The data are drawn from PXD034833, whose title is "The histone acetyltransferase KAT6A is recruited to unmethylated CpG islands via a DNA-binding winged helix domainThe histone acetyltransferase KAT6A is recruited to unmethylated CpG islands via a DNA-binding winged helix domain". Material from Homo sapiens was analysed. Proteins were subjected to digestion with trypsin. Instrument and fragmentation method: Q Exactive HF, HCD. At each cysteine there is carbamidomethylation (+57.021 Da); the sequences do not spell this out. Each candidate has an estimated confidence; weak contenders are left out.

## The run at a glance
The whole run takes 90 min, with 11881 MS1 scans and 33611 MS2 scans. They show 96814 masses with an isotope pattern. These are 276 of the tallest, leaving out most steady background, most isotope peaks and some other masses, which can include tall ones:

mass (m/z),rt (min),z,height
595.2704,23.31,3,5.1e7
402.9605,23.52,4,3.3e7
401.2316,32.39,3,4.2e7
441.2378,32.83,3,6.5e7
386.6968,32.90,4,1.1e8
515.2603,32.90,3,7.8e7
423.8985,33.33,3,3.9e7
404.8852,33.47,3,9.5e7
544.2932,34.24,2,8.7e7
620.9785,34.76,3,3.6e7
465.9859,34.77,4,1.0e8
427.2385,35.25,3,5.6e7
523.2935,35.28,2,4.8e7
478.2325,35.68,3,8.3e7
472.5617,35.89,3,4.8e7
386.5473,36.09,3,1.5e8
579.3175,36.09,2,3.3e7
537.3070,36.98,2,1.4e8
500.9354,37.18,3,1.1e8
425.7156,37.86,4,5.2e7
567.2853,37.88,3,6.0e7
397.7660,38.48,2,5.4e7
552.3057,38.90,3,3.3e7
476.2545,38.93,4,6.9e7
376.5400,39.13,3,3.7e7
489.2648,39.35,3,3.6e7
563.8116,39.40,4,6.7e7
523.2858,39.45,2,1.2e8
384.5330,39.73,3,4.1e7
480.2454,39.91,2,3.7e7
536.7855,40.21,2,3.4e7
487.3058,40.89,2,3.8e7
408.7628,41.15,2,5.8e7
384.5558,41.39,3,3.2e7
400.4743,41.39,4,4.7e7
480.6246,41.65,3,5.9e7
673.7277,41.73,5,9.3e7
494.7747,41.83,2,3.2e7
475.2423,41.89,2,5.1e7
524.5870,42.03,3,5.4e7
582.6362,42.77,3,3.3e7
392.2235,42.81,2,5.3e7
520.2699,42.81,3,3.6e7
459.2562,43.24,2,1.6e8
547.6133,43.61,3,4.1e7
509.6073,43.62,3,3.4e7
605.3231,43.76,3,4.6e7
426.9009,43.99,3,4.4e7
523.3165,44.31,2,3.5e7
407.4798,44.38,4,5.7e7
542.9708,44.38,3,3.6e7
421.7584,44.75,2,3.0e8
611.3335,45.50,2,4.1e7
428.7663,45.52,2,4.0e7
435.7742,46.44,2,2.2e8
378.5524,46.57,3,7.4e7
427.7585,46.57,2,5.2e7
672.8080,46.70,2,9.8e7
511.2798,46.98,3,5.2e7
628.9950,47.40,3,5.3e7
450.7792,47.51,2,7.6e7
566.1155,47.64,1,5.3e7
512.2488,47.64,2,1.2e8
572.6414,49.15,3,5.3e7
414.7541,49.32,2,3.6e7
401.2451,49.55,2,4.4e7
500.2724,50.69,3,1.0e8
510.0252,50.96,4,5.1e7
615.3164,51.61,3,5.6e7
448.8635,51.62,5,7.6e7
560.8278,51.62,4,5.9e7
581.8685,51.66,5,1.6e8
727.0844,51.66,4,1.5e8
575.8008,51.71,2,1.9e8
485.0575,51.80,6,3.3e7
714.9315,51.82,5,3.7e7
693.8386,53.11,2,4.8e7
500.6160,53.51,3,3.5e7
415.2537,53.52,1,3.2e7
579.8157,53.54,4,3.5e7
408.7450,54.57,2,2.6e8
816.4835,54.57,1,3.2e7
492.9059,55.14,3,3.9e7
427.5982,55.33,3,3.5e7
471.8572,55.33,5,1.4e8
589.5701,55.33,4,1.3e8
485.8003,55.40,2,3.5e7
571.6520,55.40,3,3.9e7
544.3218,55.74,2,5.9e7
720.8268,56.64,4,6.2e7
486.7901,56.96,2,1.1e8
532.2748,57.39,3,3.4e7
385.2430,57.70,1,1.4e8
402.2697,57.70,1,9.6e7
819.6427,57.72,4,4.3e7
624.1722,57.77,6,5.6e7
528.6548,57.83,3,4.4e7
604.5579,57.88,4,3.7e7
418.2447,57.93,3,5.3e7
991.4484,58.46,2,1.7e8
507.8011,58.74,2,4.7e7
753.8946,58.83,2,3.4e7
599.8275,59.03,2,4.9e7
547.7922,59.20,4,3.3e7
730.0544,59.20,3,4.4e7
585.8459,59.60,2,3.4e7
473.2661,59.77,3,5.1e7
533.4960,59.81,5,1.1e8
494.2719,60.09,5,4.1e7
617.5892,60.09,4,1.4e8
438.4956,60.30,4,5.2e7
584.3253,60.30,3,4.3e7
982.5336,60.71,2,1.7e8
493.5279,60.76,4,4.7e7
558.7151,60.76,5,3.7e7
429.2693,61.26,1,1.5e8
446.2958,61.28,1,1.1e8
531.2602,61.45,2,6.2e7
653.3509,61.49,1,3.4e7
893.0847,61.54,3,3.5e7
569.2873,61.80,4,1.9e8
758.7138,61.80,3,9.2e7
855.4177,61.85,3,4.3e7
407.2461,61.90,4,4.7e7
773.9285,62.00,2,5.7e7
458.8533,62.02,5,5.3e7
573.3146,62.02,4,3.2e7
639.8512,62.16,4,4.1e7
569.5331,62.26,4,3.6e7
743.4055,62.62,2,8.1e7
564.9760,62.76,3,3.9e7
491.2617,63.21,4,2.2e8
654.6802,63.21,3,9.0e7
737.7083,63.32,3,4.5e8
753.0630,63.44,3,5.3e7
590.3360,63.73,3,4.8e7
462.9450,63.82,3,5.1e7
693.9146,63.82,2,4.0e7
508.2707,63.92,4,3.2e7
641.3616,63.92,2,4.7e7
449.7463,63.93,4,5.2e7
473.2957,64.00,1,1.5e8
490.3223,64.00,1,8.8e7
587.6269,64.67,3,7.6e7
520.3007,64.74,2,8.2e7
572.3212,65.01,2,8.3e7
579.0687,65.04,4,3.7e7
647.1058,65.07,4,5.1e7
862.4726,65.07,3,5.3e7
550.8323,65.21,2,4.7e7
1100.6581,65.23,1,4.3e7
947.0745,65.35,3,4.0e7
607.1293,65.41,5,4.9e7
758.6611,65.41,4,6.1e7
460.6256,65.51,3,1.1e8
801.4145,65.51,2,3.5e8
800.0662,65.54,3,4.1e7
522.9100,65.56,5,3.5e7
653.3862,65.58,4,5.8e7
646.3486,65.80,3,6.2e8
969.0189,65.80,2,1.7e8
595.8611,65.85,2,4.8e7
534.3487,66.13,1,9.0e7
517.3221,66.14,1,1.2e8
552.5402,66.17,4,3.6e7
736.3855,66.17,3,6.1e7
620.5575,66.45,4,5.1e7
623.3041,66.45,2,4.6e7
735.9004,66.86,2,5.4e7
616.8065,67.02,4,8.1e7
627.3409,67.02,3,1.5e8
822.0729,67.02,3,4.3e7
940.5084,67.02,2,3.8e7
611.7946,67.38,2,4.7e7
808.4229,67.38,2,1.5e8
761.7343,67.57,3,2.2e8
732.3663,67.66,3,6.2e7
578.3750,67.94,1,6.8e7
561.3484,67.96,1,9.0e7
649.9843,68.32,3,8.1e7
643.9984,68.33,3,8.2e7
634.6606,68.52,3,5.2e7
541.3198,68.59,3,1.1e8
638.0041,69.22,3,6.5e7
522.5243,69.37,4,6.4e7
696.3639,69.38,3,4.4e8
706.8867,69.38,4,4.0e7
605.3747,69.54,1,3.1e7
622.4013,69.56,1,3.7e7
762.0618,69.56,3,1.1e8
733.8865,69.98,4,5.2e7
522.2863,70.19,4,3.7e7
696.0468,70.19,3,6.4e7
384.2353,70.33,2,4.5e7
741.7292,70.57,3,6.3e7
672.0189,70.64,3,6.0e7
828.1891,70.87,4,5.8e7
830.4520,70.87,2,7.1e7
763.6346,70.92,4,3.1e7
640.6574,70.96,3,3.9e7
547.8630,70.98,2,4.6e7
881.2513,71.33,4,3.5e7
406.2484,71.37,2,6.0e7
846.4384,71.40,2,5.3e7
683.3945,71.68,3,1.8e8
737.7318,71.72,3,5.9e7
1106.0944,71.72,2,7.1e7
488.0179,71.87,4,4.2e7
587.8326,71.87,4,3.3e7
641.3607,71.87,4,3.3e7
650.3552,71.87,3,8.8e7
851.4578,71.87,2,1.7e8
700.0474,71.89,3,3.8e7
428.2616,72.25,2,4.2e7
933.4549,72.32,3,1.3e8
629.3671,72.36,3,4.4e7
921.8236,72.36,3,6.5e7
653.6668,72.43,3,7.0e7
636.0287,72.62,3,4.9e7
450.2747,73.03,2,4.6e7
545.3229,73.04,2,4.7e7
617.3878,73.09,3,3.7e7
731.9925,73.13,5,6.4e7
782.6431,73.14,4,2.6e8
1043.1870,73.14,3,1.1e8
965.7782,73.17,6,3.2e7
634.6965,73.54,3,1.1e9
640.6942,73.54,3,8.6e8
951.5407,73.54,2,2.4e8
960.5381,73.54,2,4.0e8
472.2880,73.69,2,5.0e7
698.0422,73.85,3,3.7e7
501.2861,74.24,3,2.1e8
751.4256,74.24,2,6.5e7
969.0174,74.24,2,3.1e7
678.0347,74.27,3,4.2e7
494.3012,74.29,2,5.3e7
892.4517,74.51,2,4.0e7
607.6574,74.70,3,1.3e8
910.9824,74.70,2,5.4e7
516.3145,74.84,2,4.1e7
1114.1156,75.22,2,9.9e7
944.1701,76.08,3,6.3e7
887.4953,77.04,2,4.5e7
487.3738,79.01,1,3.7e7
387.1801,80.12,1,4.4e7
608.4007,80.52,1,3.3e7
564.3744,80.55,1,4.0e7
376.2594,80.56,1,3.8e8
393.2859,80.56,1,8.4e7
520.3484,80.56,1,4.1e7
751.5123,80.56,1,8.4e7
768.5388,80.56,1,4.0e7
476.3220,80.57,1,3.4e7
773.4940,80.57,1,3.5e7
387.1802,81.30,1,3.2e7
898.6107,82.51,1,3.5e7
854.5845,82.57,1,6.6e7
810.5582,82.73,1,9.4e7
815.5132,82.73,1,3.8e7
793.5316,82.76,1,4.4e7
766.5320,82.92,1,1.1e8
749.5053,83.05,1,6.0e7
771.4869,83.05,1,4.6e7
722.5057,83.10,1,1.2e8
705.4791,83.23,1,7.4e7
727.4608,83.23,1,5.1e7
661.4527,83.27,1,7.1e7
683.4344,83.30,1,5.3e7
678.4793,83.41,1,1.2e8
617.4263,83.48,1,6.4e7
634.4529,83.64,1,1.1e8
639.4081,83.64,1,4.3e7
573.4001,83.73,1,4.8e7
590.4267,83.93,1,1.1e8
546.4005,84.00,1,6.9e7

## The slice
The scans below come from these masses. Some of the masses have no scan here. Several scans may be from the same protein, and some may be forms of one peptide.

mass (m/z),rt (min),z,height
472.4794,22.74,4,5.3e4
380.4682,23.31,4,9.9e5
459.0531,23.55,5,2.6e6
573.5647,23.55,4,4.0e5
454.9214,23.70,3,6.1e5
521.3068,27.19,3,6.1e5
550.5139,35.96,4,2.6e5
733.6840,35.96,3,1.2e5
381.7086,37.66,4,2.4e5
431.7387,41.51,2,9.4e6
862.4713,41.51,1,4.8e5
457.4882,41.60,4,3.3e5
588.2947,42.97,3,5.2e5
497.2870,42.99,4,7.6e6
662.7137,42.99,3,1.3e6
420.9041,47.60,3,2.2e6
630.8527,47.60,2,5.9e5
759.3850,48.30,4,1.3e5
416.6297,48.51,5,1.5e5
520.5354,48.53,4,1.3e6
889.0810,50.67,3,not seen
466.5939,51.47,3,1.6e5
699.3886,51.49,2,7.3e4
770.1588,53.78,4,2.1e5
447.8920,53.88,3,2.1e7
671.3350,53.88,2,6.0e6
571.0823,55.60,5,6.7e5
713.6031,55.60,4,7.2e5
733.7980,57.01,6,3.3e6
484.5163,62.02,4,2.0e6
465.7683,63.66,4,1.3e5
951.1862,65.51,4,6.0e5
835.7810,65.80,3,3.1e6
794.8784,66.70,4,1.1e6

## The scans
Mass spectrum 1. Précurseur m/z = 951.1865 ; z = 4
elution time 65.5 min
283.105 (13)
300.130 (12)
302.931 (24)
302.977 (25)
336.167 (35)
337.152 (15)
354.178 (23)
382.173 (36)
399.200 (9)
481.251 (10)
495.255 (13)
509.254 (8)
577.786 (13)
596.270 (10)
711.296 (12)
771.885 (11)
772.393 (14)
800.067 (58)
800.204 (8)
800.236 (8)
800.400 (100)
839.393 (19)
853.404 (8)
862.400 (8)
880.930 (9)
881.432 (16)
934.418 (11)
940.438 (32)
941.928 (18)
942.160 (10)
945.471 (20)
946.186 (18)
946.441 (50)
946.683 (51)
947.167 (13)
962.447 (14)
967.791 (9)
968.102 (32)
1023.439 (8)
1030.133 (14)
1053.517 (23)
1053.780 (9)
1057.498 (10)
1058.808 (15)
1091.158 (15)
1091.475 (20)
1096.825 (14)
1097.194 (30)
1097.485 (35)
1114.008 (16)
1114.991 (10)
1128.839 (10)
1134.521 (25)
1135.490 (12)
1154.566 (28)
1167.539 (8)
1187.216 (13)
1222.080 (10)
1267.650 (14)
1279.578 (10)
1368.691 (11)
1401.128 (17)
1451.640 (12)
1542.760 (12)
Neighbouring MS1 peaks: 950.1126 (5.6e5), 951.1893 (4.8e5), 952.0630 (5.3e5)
Interpretation: no confident match

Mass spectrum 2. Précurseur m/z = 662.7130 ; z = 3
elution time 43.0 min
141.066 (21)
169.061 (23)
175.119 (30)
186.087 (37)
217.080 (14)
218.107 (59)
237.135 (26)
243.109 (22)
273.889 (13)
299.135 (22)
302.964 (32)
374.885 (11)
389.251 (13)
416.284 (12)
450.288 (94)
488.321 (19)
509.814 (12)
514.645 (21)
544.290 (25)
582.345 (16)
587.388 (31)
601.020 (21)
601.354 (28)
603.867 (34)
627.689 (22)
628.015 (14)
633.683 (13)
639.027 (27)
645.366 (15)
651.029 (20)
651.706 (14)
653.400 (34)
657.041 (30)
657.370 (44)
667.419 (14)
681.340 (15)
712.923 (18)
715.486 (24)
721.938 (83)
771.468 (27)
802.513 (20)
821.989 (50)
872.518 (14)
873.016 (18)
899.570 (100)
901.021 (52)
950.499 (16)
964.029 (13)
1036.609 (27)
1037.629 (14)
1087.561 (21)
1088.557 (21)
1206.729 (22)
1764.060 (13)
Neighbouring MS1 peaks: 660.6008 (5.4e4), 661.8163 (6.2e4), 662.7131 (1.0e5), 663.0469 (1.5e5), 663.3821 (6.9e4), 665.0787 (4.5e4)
Interpretation: ANGTTVHVGIHPSKVVITR - firm, 99%
Peak labels: b2-NH3 (169.061), y1 (175.119), b2 (186.087), int(VH) (237.135), b3 (243.109), y3 (389.251), y8(2+) (450.288), y4 (488.321), y9-H2O(2+) (509.814), b11(2+) (544.290), y5 (587.388), y17(3+) (601.020), y17(3+) 13C (601.354), y11(2+) (603.867), y12(2+) (653.400), parent-NH3(3+) (657.041), parent-NH3(3+) 13C (657.370), b7 (681.340), y13-H2O(2+) (712.923), y6 (715.486), y13(2+) (721.938), y14(2+) (771.468), y7 (802.513), y15(2+) (821.989), y16(2+) (872.518), y16(2+) 13C (873.016), y8 (899.570), y17(2+) (901.021), b10 (950.499), y9 (1036.609), b11 (1087.561), b11 13C (1088.557), y11 (1206.729)

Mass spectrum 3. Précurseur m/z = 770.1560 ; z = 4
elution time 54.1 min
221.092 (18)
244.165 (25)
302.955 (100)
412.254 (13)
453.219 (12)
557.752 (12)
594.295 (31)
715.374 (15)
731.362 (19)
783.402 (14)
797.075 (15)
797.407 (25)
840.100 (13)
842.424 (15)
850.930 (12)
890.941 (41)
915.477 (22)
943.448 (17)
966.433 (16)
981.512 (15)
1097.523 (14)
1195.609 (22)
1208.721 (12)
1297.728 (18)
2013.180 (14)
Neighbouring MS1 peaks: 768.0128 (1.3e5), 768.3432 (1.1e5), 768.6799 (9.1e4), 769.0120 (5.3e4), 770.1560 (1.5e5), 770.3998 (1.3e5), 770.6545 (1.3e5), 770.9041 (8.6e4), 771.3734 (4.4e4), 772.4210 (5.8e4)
Interpretation: GYLGAVKPLAGAAGAPGKGSEKGPPN[+0.9840]GMMPAPK - good, 90%
Peak labels: b2 (221.092), y2 (244.165), y4 (412.254), y18(3+) (594.295), y7 (731.362), y26(3+) (797.075), y26(3+) 13C (797.407), y17(2+) (842.424), y18(2+) (890.941), y30(3+) (915.477), y9 (943.448), y11 (1097.523), b15 (1297.728)

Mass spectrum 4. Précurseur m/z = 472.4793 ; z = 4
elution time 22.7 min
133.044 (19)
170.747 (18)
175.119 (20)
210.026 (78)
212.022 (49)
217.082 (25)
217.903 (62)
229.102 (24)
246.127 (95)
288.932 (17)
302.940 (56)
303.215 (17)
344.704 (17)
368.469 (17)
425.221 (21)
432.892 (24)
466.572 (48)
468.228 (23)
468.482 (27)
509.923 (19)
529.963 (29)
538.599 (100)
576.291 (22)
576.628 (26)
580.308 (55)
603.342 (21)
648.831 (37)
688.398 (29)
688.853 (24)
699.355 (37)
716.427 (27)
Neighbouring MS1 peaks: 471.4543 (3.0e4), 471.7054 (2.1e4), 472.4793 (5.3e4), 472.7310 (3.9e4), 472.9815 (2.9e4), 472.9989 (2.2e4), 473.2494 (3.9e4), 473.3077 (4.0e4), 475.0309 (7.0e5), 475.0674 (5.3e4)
Interpretation: CLSETHGEREPCKKR - firm, 99%
Peak labels: a1 (133.044), y1 (175.119), int(SE) (217.082), a2 (246.127), y2 (303.215), y5(2+) (344.704), y10(3+) (432.892), y11(3+) (466.572), parent-NH3(4+) (468.228), parent-NH3(4+) 13C (468.482), y13(3+) (538.599), y14(3+) (576.291), y14(3+) 13C (576.628), y9(2+) (580.308), y10(2+) (648.831), y5 (688.398), y11(2+) (699.355)

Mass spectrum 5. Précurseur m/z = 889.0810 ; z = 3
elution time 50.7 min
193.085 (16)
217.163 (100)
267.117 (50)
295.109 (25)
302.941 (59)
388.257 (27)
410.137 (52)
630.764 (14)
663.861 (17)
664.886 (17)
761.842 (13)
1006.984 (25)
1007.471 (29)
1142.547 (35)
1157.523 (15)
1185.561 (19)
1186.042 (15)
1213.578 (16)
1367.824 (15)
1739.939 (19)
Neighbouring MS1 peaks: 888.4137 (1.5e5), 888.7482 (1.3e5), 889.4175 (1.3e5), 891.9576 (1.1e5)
Interpretation: MYDLQYQGGHKEAPSPTCPDLGAK isolated at M+2 - fair, 70%; else MYDLQYQ[+0.9840]GGHKEAPSPTCPDLGAK isolated at M+1 - speculative, 10%; else MYDLQ[+0.9840]YQGGHKEAPSPTCPDLGAK isolated at M+1 - speculative, 5%
Peak labels for the leading candidate: a2 (267.117), b2 (295.109), y4 (388.257), b3 (410.137), y19(2+) (1006.984), y11 (1142.547), b21-H2O(2+) (1186.042), y12 (1213.578)

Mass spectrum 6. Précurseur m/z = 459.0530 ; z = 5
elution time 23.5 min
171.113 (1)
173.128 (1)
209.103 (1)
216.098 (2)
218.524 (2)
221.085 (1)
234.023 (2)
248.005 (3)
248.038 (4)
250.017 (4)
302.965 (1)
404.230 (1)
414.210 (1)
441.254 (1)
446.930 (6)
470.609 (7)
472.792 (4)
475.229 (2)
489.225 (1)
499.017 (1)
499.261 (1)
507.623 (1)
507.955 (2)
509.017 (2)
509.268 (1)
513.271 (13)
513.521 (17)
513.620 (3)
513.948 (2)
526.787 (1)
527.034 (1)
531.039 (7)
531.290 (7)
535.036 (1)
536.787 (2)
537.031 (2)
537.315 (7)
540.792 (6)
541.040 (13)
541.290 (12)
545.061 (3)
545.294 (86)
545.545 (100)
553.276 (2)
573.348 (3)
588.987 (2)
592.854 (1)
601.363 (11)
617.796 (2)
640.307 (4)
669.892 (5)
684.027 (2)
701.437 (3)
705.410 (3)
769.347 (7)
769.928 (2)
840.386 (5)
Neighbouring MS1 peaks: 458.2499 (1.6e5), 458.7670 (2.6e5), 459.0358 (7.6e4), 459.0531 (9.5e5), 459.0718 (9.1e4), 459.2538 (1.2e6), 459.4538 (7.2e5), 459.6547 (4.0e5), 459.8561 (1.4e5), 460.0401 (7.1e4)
Interpretation: IGAREPEEAHKEKPYRRPK - good, 90%
Peak labels: b2 (171.113), y10(3+) (446.930), y11(3+) (470.609), y7(2+) (472.792), y12(3+) (513.620), y8(2+) (537.315), y14(3+) (588.987), y9-NH3(2+) (592.854), y9(2+) (601.363), y10(2+) (669.892), y11(2+) (705.410), y12(2+) (769.928)

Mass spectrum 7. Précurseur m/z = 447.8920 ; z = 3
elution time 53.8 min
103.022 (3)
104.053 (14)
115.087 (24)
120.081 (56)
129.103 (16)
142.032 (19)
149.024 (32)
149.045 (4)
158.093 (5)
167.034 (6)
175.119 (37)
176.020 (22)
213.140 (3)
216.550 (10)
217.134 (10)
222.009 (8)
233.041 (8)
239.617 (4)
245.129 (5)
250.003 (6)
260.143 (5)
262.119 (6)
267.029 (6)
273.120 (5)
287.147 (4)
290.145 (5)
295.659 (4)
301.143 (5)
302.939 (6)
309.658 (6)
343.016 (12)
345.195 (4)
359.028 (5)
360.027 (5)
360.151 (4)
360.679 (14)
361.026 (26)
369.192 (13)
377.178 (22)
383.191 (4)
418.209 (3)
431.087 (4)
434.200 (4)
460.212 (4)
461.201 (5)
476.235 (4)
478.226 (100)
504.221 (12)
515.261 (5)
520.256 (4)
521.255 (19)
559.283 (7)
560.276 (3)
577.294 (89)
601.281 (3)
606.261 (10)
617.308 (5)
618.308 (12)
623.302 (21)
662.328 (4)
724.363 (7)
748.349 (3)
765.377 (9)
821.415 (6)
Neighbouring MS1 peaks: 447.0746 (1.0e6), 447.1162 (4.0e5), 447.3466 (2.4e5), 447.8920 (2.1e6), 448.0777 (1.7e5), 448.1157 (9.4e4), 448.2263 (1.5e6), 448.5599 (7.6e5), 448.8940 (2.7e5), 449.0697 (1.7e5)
Interpretation: MKFNPFVTSDR - good, 95%
Peak labels: M immonium (104.053), F immonium (120.081), y1-NH3 (158.093), y1 (175.119), int(PF-CO) (217.134), y4(2+) (239.617), int(PF) (245.129), b2 (260.143), int(FN) (262.119), y2-NH3 (273.120), y2 (290.145), b5-NH3(2+) (301.143), b5(2+) (309.658), y3-NH3 (360.151), y3 (377.178), b6(2+) (383.191), y4-H2O (460.212), y4-NH3 (461.201), y4 (478.226), b4 (521.255), y5-H2O (559.283), y5 (577.294), b5-NH3 (601.281), b5 (618.308), y6 (724.363), b6-NH3 (748.349), b6 (765.377), y7 (821.415)

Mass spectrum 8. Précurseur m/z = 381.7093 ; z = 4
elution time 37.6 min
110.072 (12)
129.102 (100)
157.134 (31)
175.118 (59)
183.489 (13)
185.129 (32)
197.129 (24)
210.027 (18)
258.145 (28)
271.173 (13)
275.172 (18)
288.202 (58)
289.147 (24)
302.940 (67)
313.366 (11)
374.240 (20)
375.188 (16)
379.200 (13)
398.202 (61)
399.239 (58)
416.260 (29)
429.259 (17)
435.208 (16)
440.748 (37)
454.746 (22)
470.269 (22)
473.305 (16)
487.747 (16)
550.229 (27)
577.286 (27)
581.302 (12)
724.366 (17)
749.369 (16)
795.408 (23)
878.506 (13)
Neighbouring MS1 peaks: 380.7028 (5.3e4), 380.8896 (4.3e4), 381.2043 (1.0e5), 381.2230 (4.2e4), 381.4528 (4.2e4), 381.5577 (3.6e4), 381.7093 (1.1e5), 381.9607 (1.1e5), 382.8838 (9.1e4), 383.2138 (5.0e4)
Interpretation: IAKTHEDIEAQIR - firm, 99%
Peak labels: H immonium (110.072), a2 (157.134), y1 (175.118), b2 (185.129), y2-NH3 (271.173), y2 (288.202), b7(2+) (398.202), y3-NH3 (399.239), y3 (416.260), b8(2+) (454.746), y4-NH3 (470.269)

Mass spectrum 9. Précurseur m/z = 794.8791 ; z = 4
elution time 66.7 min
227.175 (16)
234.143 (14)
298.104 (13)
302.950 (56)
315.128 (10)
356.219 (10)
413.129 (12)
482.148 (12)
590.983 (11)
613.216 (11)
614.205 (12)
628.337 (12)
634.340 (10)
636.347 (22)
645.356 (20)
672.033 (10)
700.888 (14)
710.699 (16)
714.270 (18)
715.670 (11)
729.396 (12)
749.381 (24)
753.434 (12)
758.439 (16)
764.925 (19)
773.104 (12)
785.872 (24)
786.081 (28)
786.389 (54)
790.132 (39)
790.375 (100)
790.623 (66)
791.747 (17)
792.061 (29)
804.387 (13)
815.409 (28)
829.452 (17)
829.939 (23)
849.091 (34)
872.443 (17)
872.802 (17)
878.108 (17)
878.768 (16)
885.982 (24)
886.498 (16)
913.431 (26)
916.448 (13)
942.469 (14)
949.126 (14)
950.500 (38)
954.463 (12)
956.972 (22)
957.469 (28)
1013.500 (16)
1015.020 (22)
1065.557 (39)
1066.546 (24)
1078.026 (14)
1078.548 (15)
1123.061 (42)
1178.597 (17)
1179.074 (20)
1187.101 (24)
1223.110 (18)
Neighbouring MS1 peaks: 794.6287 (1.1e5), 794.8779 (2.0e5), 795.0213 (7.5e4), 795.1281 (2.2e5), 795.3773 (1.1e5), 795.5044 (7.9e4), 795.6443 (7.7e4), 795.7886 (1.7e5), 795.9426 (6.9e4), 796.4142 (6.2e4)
Interpretation: unassigned

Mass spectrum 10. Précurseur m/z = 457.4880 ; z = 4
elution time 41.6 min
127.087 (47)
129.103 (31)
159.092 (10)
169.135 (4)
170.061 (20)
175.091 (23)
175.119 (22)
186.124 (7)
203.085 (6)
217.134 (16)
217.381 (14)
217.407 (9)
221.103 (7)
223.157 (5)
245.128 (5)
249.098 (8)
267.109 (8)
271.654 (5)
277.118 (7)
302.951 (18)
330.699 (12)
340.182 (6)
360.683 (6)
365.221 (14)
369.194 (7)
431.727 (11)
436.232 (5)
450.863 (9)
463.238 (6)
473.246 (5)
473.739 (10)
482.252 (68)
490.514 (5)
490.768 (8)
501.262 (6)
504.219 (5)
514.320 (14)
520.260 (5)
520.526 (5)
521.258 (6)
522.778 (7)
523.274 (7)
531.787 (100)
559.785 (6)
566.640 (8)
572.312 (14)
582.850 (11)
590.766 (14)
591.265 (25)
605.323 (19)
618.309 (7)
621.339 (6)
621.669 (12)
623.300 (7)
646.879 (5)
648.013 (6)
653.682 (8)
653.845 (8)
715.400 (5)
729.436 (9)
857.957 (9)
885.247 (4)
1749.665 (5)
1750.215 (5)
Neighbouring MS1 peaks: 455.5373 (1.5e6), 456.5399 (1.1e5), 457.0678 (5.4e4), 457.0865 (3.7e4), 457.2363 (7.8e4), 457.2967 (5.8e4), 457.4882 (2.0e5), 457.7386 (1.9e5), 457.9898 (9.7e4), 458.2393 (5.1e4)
Against scan 7, the neutral mass is about 485.27 Da heavier. Shared peaks include that scan's b4, b5 and y1. Moved by the same mass, divided by the ion's charge: scan 7's y4(2+) to 482.252 (y8(2+) here).
Interpretation: MKFNPFVTSDRSKNR - firm, 99%
Peak labels: y1 (175.119), y5(2+) (330.699), y7(2+) (431.727), y11(3+) (436.232), y8-H2O(2+) (473.246), y8-NH3(2+) (473.739), y8(2+) (482.252), b4-NH3 (504.219), b4 (521.258), y9-H2O(2+) (522.778), y13(3+) (523.274), y9(2+) (531.787), y10(2+) (605.323), b5 (618.309), y11(2+) (653.845)

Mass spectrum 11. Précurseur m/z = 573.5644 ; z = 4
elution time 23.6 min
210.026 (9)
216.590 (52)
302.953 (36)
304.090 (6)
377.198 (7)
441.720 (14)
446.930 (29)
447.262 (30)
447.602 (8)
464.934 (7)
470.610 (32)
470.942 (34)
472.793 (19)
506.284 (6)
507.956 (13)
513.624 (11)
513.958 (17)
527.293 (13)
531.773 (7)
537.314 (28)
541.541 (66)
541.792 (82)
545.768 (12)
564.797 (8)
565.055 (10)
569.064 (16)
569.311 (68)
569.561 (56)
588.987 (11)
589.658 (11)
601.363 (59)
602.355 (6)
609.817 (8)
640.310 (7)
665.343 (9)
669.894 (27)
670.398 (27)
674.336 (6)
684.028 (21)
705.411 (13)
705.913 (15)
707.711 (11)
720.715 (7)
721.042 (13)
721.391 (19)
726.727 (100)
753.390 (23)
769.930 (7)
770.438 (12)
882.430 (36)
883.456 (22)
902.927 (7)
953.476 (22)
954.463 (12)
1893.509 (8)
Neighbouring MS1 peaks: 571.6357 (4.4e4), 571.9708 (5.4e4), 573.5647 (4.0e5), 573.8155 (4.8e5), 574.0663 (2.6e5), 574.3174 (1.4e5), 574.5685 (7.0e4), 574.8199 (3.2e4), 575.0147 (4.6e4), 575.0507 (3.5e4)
The same neutral mass as scan 6, in a different charge state and at about the same time. The peaks in common include that scan's y9(2+), y10(2+), y10(3+), y11(2+), y11(3+), y12(2+), y12(3+) and y14(3+).
Interpretation: IGAREPEEAHKEKPYRRPK - firm, 99%
Peak labels: b7(2+) (377.198), b8(2+) (441.720), y10(3+) (446.930), y10(3+) 13C (447.262), y11(3+) (470.610), y11(3+) 13C (470.942), y7(2+) (472.793), y12(3+) (513.624), y12(3+) 13C (513.958), b5 (527.293), y8(2+) (537.314), b10(2+) (545.768), parent-H2O(4+) (569.064), parent-NH3(4+) (569.311), parent-NH3(4+) 13C (569.561), y14(3+) (588.987), y9(2+) (601.363), b11(2+) (609.817), y10(2+) (669.894), y10(2+) 13C (670.398), b12(2+) (674.336), y16(3+) (684.028), y11(2+) (705.411), y11(2+) 13C (705.913), y17(3+) (707.711), y18(3+) (726.727), b7 (753.390), y12(2+) (769.930), y12(2+) 13C (770.438), b8 (882.430), b9 (953.476)

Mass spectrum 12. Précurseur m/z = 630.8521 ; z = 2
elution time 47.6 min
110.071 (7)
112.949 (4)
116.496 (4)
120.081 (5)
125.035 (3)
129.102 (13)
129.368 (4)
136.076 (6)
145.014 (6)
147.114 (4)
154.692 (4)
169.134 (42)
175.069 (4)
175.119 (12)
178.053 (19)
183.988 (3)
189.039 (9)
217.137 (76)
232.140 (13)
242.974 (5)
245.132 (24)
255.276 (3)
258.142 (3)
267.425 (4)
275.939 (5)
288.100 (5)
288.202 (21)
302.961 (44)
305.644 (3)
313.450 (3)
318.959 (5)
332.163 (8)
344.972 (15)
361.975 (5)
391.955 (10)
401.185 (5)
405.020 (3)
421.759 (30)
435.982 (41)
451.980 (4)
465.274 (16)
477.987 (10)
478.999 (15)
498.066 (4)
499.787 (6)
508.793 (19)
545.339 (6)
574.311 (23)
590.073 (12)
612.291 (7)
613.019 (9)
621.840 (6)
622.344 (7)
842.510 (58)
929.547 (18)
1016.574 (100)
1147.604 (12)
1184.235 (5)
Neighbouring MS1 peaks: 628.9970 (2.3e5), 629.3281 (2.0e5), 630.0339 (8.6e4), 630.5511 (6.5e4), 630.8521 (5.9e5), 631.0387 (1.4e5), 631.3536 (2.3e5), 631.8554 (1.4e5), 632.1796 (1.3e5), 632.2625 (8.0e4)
Interpretation: IMSSPLSKELR - firm, 99%
Peak labels: y1 (175.119), a2 (217.137), b2 (245.132), int(KE) (258.142), y2 (288.202), b3 (332.163), b4-H2O (401.185), y7(2+) (421.759), y8(2+) (465.274), y9-H2O(2+) (499.787), y9(2+) (508.793), y4 (545.339), y10(2+) (574.311), parent-H2O(2+) (621.840), parent-NH3(2+) (622.344), y7 (842.510), y8 (929.547), y9 (1016.574), y10 (1147.604)

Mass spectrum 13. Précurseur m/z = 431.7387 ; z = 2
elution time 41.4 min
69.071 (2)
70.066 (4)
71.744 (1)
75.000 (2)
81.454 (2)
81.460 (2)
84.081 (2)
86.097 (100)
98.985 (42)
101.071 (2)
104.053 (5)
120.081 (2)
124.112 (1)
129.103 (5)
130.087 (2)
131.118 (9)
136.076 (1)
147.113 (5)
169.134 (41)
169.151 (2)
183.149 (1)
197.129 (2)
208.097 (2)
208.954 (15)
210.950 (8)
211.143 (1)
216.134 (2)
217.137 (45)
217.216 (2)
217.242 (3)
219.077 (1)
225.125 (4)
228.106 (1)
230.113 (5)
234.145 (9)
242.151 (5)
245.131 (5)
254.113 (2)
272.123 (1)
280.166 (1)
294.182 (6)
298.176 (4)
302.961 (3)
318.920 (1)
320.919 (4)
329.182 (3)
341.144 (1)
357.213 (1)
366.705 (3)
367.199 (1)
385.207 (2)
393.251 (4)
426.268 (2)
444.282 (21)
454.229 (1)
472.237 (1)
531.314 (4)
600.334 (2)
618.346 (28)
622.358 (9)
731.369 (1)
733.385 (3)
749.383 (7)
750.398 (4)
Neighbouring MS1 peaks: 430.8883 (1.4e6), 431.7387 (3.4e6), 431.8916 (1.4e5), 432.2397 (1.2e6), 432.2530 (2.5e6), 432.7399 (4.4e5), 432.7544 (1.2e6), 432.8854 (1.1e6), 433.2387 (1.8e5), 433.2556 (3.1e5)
Against scan 12, the neutral mass is about 398.23 Da lighter. Shared peaks include that scan's b2. Moved by the same mass: scan 12's y4 to 147.113 (y1 here), y7 to 444.282 (y4 here), y8 to 531.314 (y5 here), y9 to 618.346 (y6 here), y10 to 749.383 (y7 here).
Interpretation: IMSSPLSK - firm, 99%
Peak labels: P immonium (70.066), K-NH3 immonium (84.081), L/I immonium (86.097), M immonium (104.053), y1-H2O (129.103), y1-NH3 (130.087), y1 (147.113), int(PL-CO) (183.149), int(PL) (211.143), y2-H2O (216.134), a2 (217.137), y2 (234.145), b2 (245.131), int(SSP-H2O) (254.113), int(SSP) (272.123), int(SPL-H2O) (280.166), int(SPL) (298.176), int(SSPL) (385.207), y4-H2O (426.268), y4 (444.282), y5 (531.314), y6-H2O (600.334), y6 (618.346), y7-H2O (731.369), y7 (749.383)

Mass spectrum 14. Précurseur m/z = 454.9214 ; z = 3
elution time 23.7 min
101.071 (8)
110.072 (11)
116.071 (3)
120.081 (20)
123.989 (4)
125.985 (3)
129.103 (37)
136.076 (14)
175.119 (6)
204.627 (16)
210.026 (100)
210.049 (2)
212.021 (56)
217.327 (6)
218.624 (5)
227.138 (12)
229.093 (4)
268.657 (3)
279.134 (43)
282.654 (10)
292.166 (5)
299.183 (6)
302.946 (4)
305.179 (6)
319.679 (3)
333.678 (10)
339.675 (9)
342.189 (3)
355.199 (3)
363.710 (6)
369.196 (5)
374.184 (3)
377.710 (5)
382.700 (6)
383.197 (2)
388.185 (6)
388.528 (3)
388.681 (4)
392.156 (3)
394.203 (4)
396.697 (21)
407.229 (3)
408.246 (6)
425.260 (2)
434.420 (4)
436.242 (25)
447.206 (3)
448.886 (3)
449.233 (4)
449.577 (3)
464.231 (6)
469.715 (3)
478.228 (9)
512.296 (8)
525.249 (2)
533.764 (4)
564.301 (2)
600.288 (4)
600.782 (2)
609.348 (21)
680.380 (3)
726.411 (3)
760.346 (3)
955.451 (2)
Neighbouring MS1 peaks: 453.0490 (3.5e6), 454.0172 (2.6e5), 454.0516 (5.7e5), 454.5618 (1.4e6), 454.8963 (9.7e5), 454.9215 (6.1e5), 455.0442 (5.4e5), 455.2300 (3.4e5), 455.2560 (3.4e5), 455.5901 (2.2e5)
Interpretation: KRHFNAPSHIR - firm, 99%
Peak labels: H immonium (110.072), F immonium (120.081), y1 (175.119), y5(2+) (305.179), b5-NH3(2+) (333.678), b5(2+) (342.189), b6-NH3(2+) (369.196), b6(2+) (377.710), y3 (425.260), y4 (512.296), y5 (609.348), y6 (680.380)

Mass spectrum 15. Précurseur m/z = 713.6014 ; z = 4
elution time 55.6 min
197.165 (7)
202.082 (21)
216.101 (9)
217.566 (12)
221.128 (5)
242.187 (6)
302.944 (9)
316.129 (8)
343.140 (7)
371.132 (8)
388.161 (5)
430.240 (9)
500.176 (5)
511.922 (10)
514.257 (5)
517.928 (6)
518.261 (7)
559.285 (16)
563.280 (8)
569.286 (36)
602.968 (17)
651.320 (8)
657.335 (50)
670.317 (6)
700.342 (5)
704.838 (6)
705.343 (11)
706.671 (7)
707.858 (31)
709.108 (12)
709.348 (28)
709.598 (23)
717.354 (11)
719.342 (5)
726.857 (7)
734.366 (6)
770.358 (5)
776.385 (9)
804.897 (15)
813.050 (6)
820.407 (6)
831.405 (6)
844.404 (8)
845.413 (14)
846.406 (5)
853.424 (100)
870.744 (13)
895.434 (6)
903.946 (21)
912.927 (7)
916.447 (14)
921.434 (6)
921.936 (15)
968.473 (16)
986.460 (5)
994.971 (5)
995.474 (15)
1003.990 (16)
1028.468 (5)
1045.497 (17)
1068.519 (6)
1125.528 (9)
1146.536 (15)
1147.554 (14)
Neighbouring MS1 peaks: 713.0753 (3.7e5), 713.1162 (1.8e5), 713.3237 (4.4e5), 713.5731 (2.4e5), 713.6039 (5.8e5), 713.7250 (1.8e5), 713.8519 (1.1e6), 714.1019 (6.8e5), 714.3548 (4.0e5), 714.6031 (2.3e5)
Interpretation: KLSSWDQAETPGHTPSLRWDETPGR - firm, 99%
Peak labels: b2 (242.187), y4 (430.240), y13(3+) (517.928), y13(3+) 13C (518.261), y5 (559.285), y15(3+) (569.286), y16(3+) (602.968), y11(2+) (657.335), y12(2+) (707.858), parent-NH3(4+) (709.348), parent-NH3(4+) 13C (709.598), b6 (717.354), b13(2+) (719.342), y13(2+) (776.385), y14(2+) (804.897), b7 (845.413), y15(2+) (853.424), y23(3+) (870.744), y16-NH3(2+) (895.434), y16(2+) (903.946), b8 (916.447), y17(2+) (968.473), y18-H2O(2+) (994.971), y18-NH3(2+) (995.474), y18(2+) (1003.990), b9-NH3 (1028.468), b9 (1045.497), y20(2+) (1125.528), b10 (1146.536)

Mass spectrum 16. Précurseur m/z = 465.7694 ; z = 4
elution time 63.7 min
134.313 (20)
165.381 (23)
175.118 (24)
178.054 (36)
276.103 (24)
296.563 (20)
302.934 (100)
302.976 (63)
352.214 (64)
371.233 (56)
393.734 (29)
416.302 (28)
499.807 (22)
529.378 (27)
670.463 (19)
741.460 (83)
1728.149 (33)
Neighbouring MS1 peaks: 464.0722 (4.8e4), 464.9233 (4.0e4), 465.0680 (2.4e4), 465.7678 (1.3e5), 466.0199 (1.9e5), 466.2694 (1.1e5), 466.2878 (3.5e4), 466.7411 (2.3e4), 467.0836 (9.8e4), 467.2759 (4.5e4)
Interpretation: AKRDFLMSGLPDLLKR - good, 90%
Peak labels: y1 (175.118), y6(2+) (371.233), y3 (416.302), y9(2+) (499.807), y4 (529.378), y6 (741.460)

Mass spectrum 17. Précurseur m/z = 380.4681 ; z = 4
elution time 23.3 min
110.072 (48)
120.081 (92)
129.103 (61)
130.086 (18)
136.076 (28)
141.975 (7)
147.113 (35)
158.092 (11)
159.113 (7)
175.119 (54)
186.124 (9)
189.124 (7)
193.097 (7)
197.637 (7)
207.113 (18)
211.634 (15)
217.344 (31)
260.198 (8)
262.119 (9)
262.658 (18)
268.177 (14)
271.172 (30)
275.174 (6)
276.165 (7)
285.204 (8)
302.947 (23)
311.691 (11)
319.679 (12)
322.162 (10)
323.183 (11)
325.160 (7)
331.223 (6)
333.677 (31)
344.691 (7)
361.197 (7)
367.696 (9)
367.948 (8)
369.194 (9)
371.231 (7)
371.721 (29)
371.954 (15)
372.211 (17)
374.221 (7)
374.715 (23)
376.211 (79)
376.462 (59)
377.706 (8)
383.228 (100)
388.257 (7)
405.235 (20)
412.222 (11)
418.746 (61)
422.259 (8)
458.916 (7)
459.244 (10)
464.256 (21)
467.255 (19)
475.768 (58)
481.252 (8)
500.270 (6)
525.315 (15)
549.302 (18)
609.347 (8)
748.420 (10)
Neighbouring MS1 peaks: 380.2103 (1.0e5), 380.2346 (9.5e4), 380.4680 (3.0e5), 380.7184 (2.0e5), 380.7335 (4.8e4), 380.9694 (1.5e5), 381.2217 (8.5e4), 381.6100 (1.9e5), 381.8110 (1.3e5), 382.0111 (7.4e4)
Relative to scan 14, the neutral mass is about 156.10 Da heavier. The peaks in common include that scan's b6(2+) and y1. Moved by the same mass, divided by the ion's charge: that scan's y5(2+) to 383.228 (y6(2+) here).
Interpretation: KRHFNAPSHIRR - firm, 99%
Peak labels: H immonium (110.072), F immonium (120.081), y1-NH3 (158.092), y1 (175.119), b3(2+) (211.634), int(FN) (262.119), b2-NH3 (268.177), b4-H2O(2+) (276.165), b2 (285.204), y2 (331.223), b5-NH3(2+) (333.677), b6-NH3(2+) (369.194), y6-H2O(2+) (374.221), y6-NH3(2+) (374.715), parent-NH3(4+) (376.211), parent-NH3(4+) 13C (376.462), b6(2+) (377.706), y6(2+) (383.228), b3-NH3 (405.235), y10(3+) (412.222), y7(2+) (418.746), b3 (422.259), y11(3+) (464.256), y8-NH3(2+) (467.255), y8(2+) (475.768), y9(2+) (549.302), y6-NH3 (748.420)

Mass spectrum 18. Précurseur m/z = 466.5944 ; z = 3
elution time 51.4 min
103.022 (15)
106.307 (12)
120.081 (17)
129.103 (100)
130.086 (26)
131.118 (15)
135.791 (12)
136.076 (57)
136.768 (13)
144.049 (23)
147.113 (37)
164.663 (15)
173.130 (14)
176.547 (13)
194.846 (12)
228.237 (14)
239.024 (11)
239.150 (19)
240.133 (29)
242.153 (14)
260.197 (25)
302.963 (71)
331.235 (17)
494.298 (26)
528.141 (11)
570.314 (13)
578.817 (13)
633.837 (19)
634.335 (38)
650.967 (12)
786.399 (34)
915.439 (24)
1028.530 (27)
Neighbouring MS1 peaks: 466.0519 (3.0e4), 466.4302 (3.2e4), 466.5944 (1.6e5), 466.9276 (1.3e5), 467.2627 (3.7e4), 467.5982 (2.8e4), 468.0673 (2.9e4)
Interpretation: LQKLEYEYALK - firm, 99%
Peak labels: y1-H2O (129.103), y1-NH3 (130.086), Y immonium (136.076), y1 (147.113), b2 (242.153), y2 (260.197), y3 (331.235), y4 (494.298), y9(2+) (578.817), y10-H2O(2+) (633.837), y10-NH3(2+) (634.335), y6 (786.399), y7 (915.439), y8 (1028.530)

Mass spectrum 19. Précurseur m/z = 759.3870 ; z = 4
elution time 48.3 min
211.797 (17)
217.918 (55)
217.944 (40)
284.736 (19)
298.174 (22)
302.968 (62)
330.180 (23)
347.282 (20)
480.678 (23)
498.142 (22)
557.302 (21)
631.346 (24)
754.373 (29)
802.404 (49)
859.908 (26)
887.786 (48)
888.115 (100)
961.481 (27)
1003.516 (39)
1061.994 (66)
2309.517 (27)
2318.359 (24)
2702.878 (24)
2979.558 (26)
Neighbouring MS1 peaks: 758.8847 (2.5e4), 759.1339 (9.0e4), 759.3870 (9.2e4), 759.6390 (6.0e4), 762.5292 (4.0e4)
Interpretation: DGAKPLSLKSDTTDSSQGLQDKEQNLTR isolated at M+2 - tentative, 60%; else another sequence or form - tentative, 40%
Peak labels: int(PLS) (298.174), y5 (631.346), parent-H2O(4+) (754.373), b16(2+) (802.404), y15(2+) (859.908), y24(3+) (887.786), y24(3+) 13C (888.115), y8 (1003.516), y19(2+) (1061.994)

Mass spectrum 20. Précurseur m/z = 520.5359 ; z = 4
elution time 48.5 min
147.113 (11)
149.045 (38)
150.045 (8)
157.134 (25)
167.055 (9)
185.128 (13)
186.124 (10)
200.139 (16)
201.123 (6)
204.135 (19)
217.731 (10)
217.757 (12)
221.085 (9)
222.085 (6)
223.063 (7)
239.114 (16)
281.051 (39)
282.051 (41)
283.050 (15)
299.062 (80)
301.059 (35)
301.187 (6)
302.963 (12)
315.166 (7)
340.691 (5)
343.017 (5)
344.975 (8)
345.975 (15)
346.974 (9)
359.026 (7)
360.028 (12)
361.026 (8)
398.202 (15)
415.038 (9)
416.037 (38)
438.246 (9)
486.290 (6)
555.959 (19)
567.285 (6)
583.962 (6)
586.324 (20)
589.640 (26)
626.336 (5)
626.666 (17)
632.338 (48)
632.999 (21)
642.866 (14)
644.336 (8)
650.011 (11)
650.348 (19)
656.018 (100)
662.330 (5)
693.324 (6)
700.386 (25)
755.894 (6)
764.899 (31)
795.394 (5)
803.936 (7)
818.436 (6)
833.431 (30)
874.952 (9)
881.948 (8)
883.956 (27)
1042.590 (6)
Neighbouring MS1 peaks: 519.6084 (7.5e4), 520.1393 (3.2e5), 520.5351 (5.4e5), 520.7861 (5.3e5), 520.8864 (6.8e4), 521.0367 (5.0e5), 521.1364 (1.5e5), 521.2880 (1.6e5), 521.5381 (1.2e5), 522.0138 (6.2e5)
Interpretation: IAKTHEDIEAQIREIQGK - firm, 99%
Peak labels: y1 (147.113), a2 (157.134), b2 (185.128), y2-H2O (186.124), int(AK) (200.139), y2 (204.135), int(TH) (239.114), int(AKT) (301.187), y3-NH3 (315.166), b6(2+) (340.691), b7(2+) (398.202), int(AKTH) (438.246), y8(2+) (486.290), y14(3+) (555.959), y10(2+) (586.324), y15(3+) (589.640), y16(3+) (632.338), y11(2+) (642.866), y17(3+) (656.018), y12(2+) (700.386), y13-H2O(2+) (755.894), y13(2+) (764.899), b7 (795.394), y14(2+) (833.431), y15-H2O(2+) (874.952), y15(2+) (883.956), y9 (1042.590)

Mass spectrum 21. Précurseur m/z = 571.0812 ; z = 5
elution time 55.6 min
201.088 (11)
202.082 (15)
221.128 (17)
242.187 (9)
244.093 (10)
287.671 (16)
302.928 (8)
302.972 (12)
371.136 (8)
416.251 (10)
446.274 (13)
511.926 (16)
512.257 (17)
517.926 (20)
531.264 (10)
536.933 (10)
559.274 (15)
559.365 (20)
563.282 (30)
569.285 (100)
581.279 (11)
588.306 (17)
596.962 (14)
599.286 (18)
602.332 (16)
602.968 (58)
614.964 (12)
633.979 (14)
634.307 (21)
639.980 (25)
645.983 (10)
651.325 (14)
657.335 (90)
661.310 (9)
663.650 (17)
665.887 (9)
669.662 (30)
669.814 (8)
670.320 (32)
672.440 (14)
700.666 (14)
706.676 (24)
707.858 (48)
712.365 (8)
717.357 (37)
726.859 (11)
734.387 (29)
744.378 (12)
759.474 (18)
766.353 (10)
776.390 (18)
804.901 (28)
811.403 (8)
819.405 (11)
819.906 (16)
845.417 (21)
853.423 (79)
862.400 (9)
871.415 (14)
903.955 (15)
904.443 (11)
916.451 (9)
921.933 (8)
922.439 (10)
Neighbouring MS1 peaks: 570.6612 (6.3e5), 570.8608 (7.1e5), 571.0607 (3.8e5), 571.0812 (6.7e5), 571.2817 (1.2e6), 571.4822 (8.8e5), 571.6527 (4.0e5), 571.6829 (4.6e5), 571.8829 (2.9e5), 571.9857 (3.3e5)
The same neutral mass as scan 15, at another charge and at about the same time. The peaks in common include scan 15's y12(2+), y13(2+), y13(3+), y14(2+), y15(2+), y15(3+), y16(2+) and y16(3+).
Interpretation: KLSSWDQAETPGHTPSLRWDETPGR - firm, 99%
Peak labels: int(AE) (201.088), b2 (242.187), int(DQ) (244.093), b4 (416.251), y13(3+) (517.926), y14(3+) (536.933), y15(3+) (569.285), b5 (602.332), y16(3+) (602.968), y17(3+) (645.983), y11(2+) (657.335), y18(3+) (669.662), y12(2+) (707.858), b6 (717.357), y13(2+) (776.390), y14(2+) (804.901), b7 (845.417), y15(2+) (853.423), y16(2+) (903.955), b8 (916.451)

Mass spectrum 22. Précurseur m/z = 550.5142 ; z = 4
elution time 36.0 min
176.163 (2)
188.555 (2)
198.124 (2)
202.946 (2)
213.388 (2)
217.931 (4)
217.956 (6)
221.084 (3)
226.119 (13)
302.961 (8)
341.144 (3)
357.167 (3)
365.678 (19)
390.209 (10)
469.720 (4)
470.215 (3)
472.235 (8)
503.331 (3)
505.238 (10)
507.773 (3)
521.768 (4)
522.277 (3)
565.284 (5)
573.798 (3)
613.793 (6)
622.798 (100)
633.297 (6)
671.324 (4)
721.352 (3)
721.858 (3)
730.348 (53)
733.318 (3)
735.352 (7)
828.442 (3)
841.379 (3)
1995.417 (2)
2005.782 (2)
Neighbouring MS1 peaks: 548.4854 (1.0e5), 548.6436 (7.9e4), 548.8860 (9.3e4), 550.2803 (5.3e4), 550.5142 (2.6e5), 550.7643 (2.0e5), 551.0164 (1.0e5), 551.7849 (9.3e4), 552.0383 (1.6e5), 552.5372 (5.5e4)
Interpretation: RREEEVSGVSDPQPQDAGSR - good, 90%
Peak labels: int(PQ-CO) (198.124), int(PQ) (226.119), int(DPQ) (341.144), y7-NH3(2+) (357.167), y7(2+) (365.678), y4 (390.209), y9-NH3(2+) (469.720), b8(2+) (472.235), y5 (505.238), b9(2+) (521.768), b10(2+) (565.284), b11-H2O(2+) (613.793), b11(2+) (622.798), y6 (633.297), b12(2+) (671.324), y7 (730.348), b13(2+) (735.352), y8-NH3 (841.379)

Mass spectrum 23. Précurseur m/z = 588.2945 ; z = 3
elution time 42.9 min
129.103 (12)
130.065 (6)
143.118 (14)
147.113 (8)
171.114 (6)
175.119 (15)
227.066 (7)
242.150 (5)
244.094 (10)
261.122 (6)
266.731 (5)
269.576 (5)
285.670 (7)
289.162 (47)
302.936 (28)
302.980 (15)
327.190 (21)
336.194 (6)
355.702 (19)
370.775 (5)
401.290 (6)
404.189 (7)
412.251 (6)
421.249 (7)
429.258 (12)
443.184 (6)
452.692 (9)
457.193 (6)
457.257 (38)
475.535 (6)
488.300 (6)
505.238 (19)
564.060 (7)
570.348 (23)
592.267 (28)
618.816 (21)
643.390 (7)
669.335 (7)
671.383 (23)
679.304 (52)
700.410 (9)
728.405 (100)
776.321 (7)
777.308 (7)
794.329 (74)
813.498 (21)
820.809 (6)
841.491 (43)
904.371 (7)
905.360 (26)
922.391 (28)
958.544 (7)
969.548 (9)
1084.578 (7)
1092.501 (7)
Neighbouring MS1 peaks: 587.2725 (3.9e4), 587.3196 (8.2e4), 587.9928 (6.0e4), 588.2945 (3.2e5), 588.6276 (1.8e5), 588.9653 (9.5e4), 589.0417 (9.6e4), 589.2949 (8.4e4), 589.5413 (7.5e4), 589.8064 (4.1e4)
Interpretation: RSNVLTGLQDSSTDNR - firm, 99%
Peak labels: int(GL-CO) (143.118), int(GL) (171.114), y1 (175.119), int(LQ) (242.150), int(QD) (244.094), b5(2+) (285.670), y2 (289.162), b6-H2O(2+) (327.190), b6(2+) (336.194), b7-H2O(2+) (355.702), y3 (404.189), b8(2+) (421.249), a4 (429.258), y8-H2O(2+) (452.692), b4 (457.257), y4 (505.238), y5 (592.267), a6 (643.390), b6 (671.383), y6 (679.304), a7 (700.410), b7 (728.405), y7-H2O (776.321), y7-NH3 (777.308), y7 (794.329), a8 (813.498), b8 (841.491), y8-H2O (904.371), y8-NH3 (905.360), y8 (922.391), b9 (969.548), b10 (1084.578), y10 (1092.501)

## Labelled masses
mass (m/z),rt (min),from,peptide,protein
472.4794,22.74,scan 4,CLSETHGEREPCKKR,CBX4
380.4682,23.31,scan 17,KRHFNAPSHIRR,RPL26
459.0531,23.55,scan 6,IGAREPEEAHKEKPYRRPK,NOL9
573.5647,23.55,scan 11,IGAREPEEAHKEKPYRRPK,NOL9
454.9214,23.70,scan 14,KRHFNAPSHIR,RPL26
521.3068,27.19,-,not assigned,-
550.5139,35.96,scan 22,RREEEVSGVSDPQPQDAGSR,CBX4
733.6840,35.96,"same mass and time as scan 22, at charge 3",RREEEVSGVSDPQPQDAGSR,CBX4
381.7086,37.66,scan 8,IAKTHEDIEAQIR,SF3B1
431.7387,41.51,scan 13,IMSSPLSK,RPL26 (or a close relative)
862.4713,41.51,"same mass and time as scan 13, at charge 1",IMSSPLSK,RPL26 (or a close relative)
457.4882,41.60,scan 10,MKFNPFVTSDRSKNR,RPL26 (or a close relative)
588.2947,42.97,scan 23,RSNVLTGLQDSSTDNR,CBX4
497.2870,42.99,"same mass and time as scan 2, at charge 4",ANGTTVHVGIHPSKVVITR,RPL26 (or a close relative)
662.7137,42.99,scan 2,ANGTTVHVGIHPSKVVITR,RPL26 (or a close relative)
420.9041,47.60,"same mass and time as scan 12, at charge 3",IMSSPLSKELR,RPL26 (or a close relative)
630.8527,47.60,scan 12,IMSSPLSKELR,RPL26 (or a close relative)
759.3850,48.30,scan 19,DGAKPLSLKSDTTDSSQGLQDKEQNLTR isolated at M+2 (uncertain),"ZFC3H1, if the peptide is right"
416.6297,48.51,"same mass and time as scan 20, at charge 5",IAKTHEDIEAQIREIQGK,SF3B1
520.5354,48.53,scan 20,IAKTHEDIEAQIREIQGK,SF3B1
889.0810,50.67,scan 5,MYDLQYQGGHKEAPSPTCPDLGAK isolated at M+2 (uncertain),CBX4
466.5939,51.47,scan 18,LQKLEYEYALK,ZFC3H1
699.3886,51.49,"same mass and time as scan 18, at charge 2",LQKLEYEYALK,ZFC3H1
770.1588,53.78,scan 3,GYLGAVKPLAGAAGAPGKGSEKGPPN[+0.9840]GMMPAPK,CBX4
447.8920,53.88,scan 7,MKFNPFVTSDR,RPL26 (or a close relative)
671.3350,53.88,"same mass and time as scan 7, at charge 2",MKFNPFVTSDR,RPL26 (or a close relative)
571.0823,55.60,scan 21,KLSSWDQAETPGHTPSLRWDETPGR,SF3B1
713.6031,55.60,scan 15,KLSSWDQAETPGHTPSLRWDETPGR,SF3B1
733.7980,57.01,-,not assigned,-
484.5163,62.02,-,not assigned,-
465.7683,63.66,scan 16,AKRDFLMSGLPDLLKR,ATAD5
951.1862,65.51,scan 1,not assigned,-
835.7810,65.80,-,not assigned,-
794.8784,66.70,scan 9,not assigned,-

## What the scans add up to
- Scans 2, 7, 10, 12, 13, 14 and 17: 7 peptides of Large ribosomal subunit protein uL24 (RPL26, P61254). These scans cover residues 1-27, 29-39 and 90-108 of its 145 residues. 5 of the peptides could also come from a close relative.
- Scans 3, 4, 5, 22 and 23: 5 peptides of E3 SUMO-protein ligase CBX4 (CBX4, O00257). These scans cover residues 89-104, 168-191, 206-238, 327-346 and 413-427 of its 560 residues.
- Scans 8, 15, 20 and 21: 3 peptides of Splicing factor 3B subunit 1 (SF3B1, O75533). These scans cover residues 4-21 and 214-238 of its 1304 residues.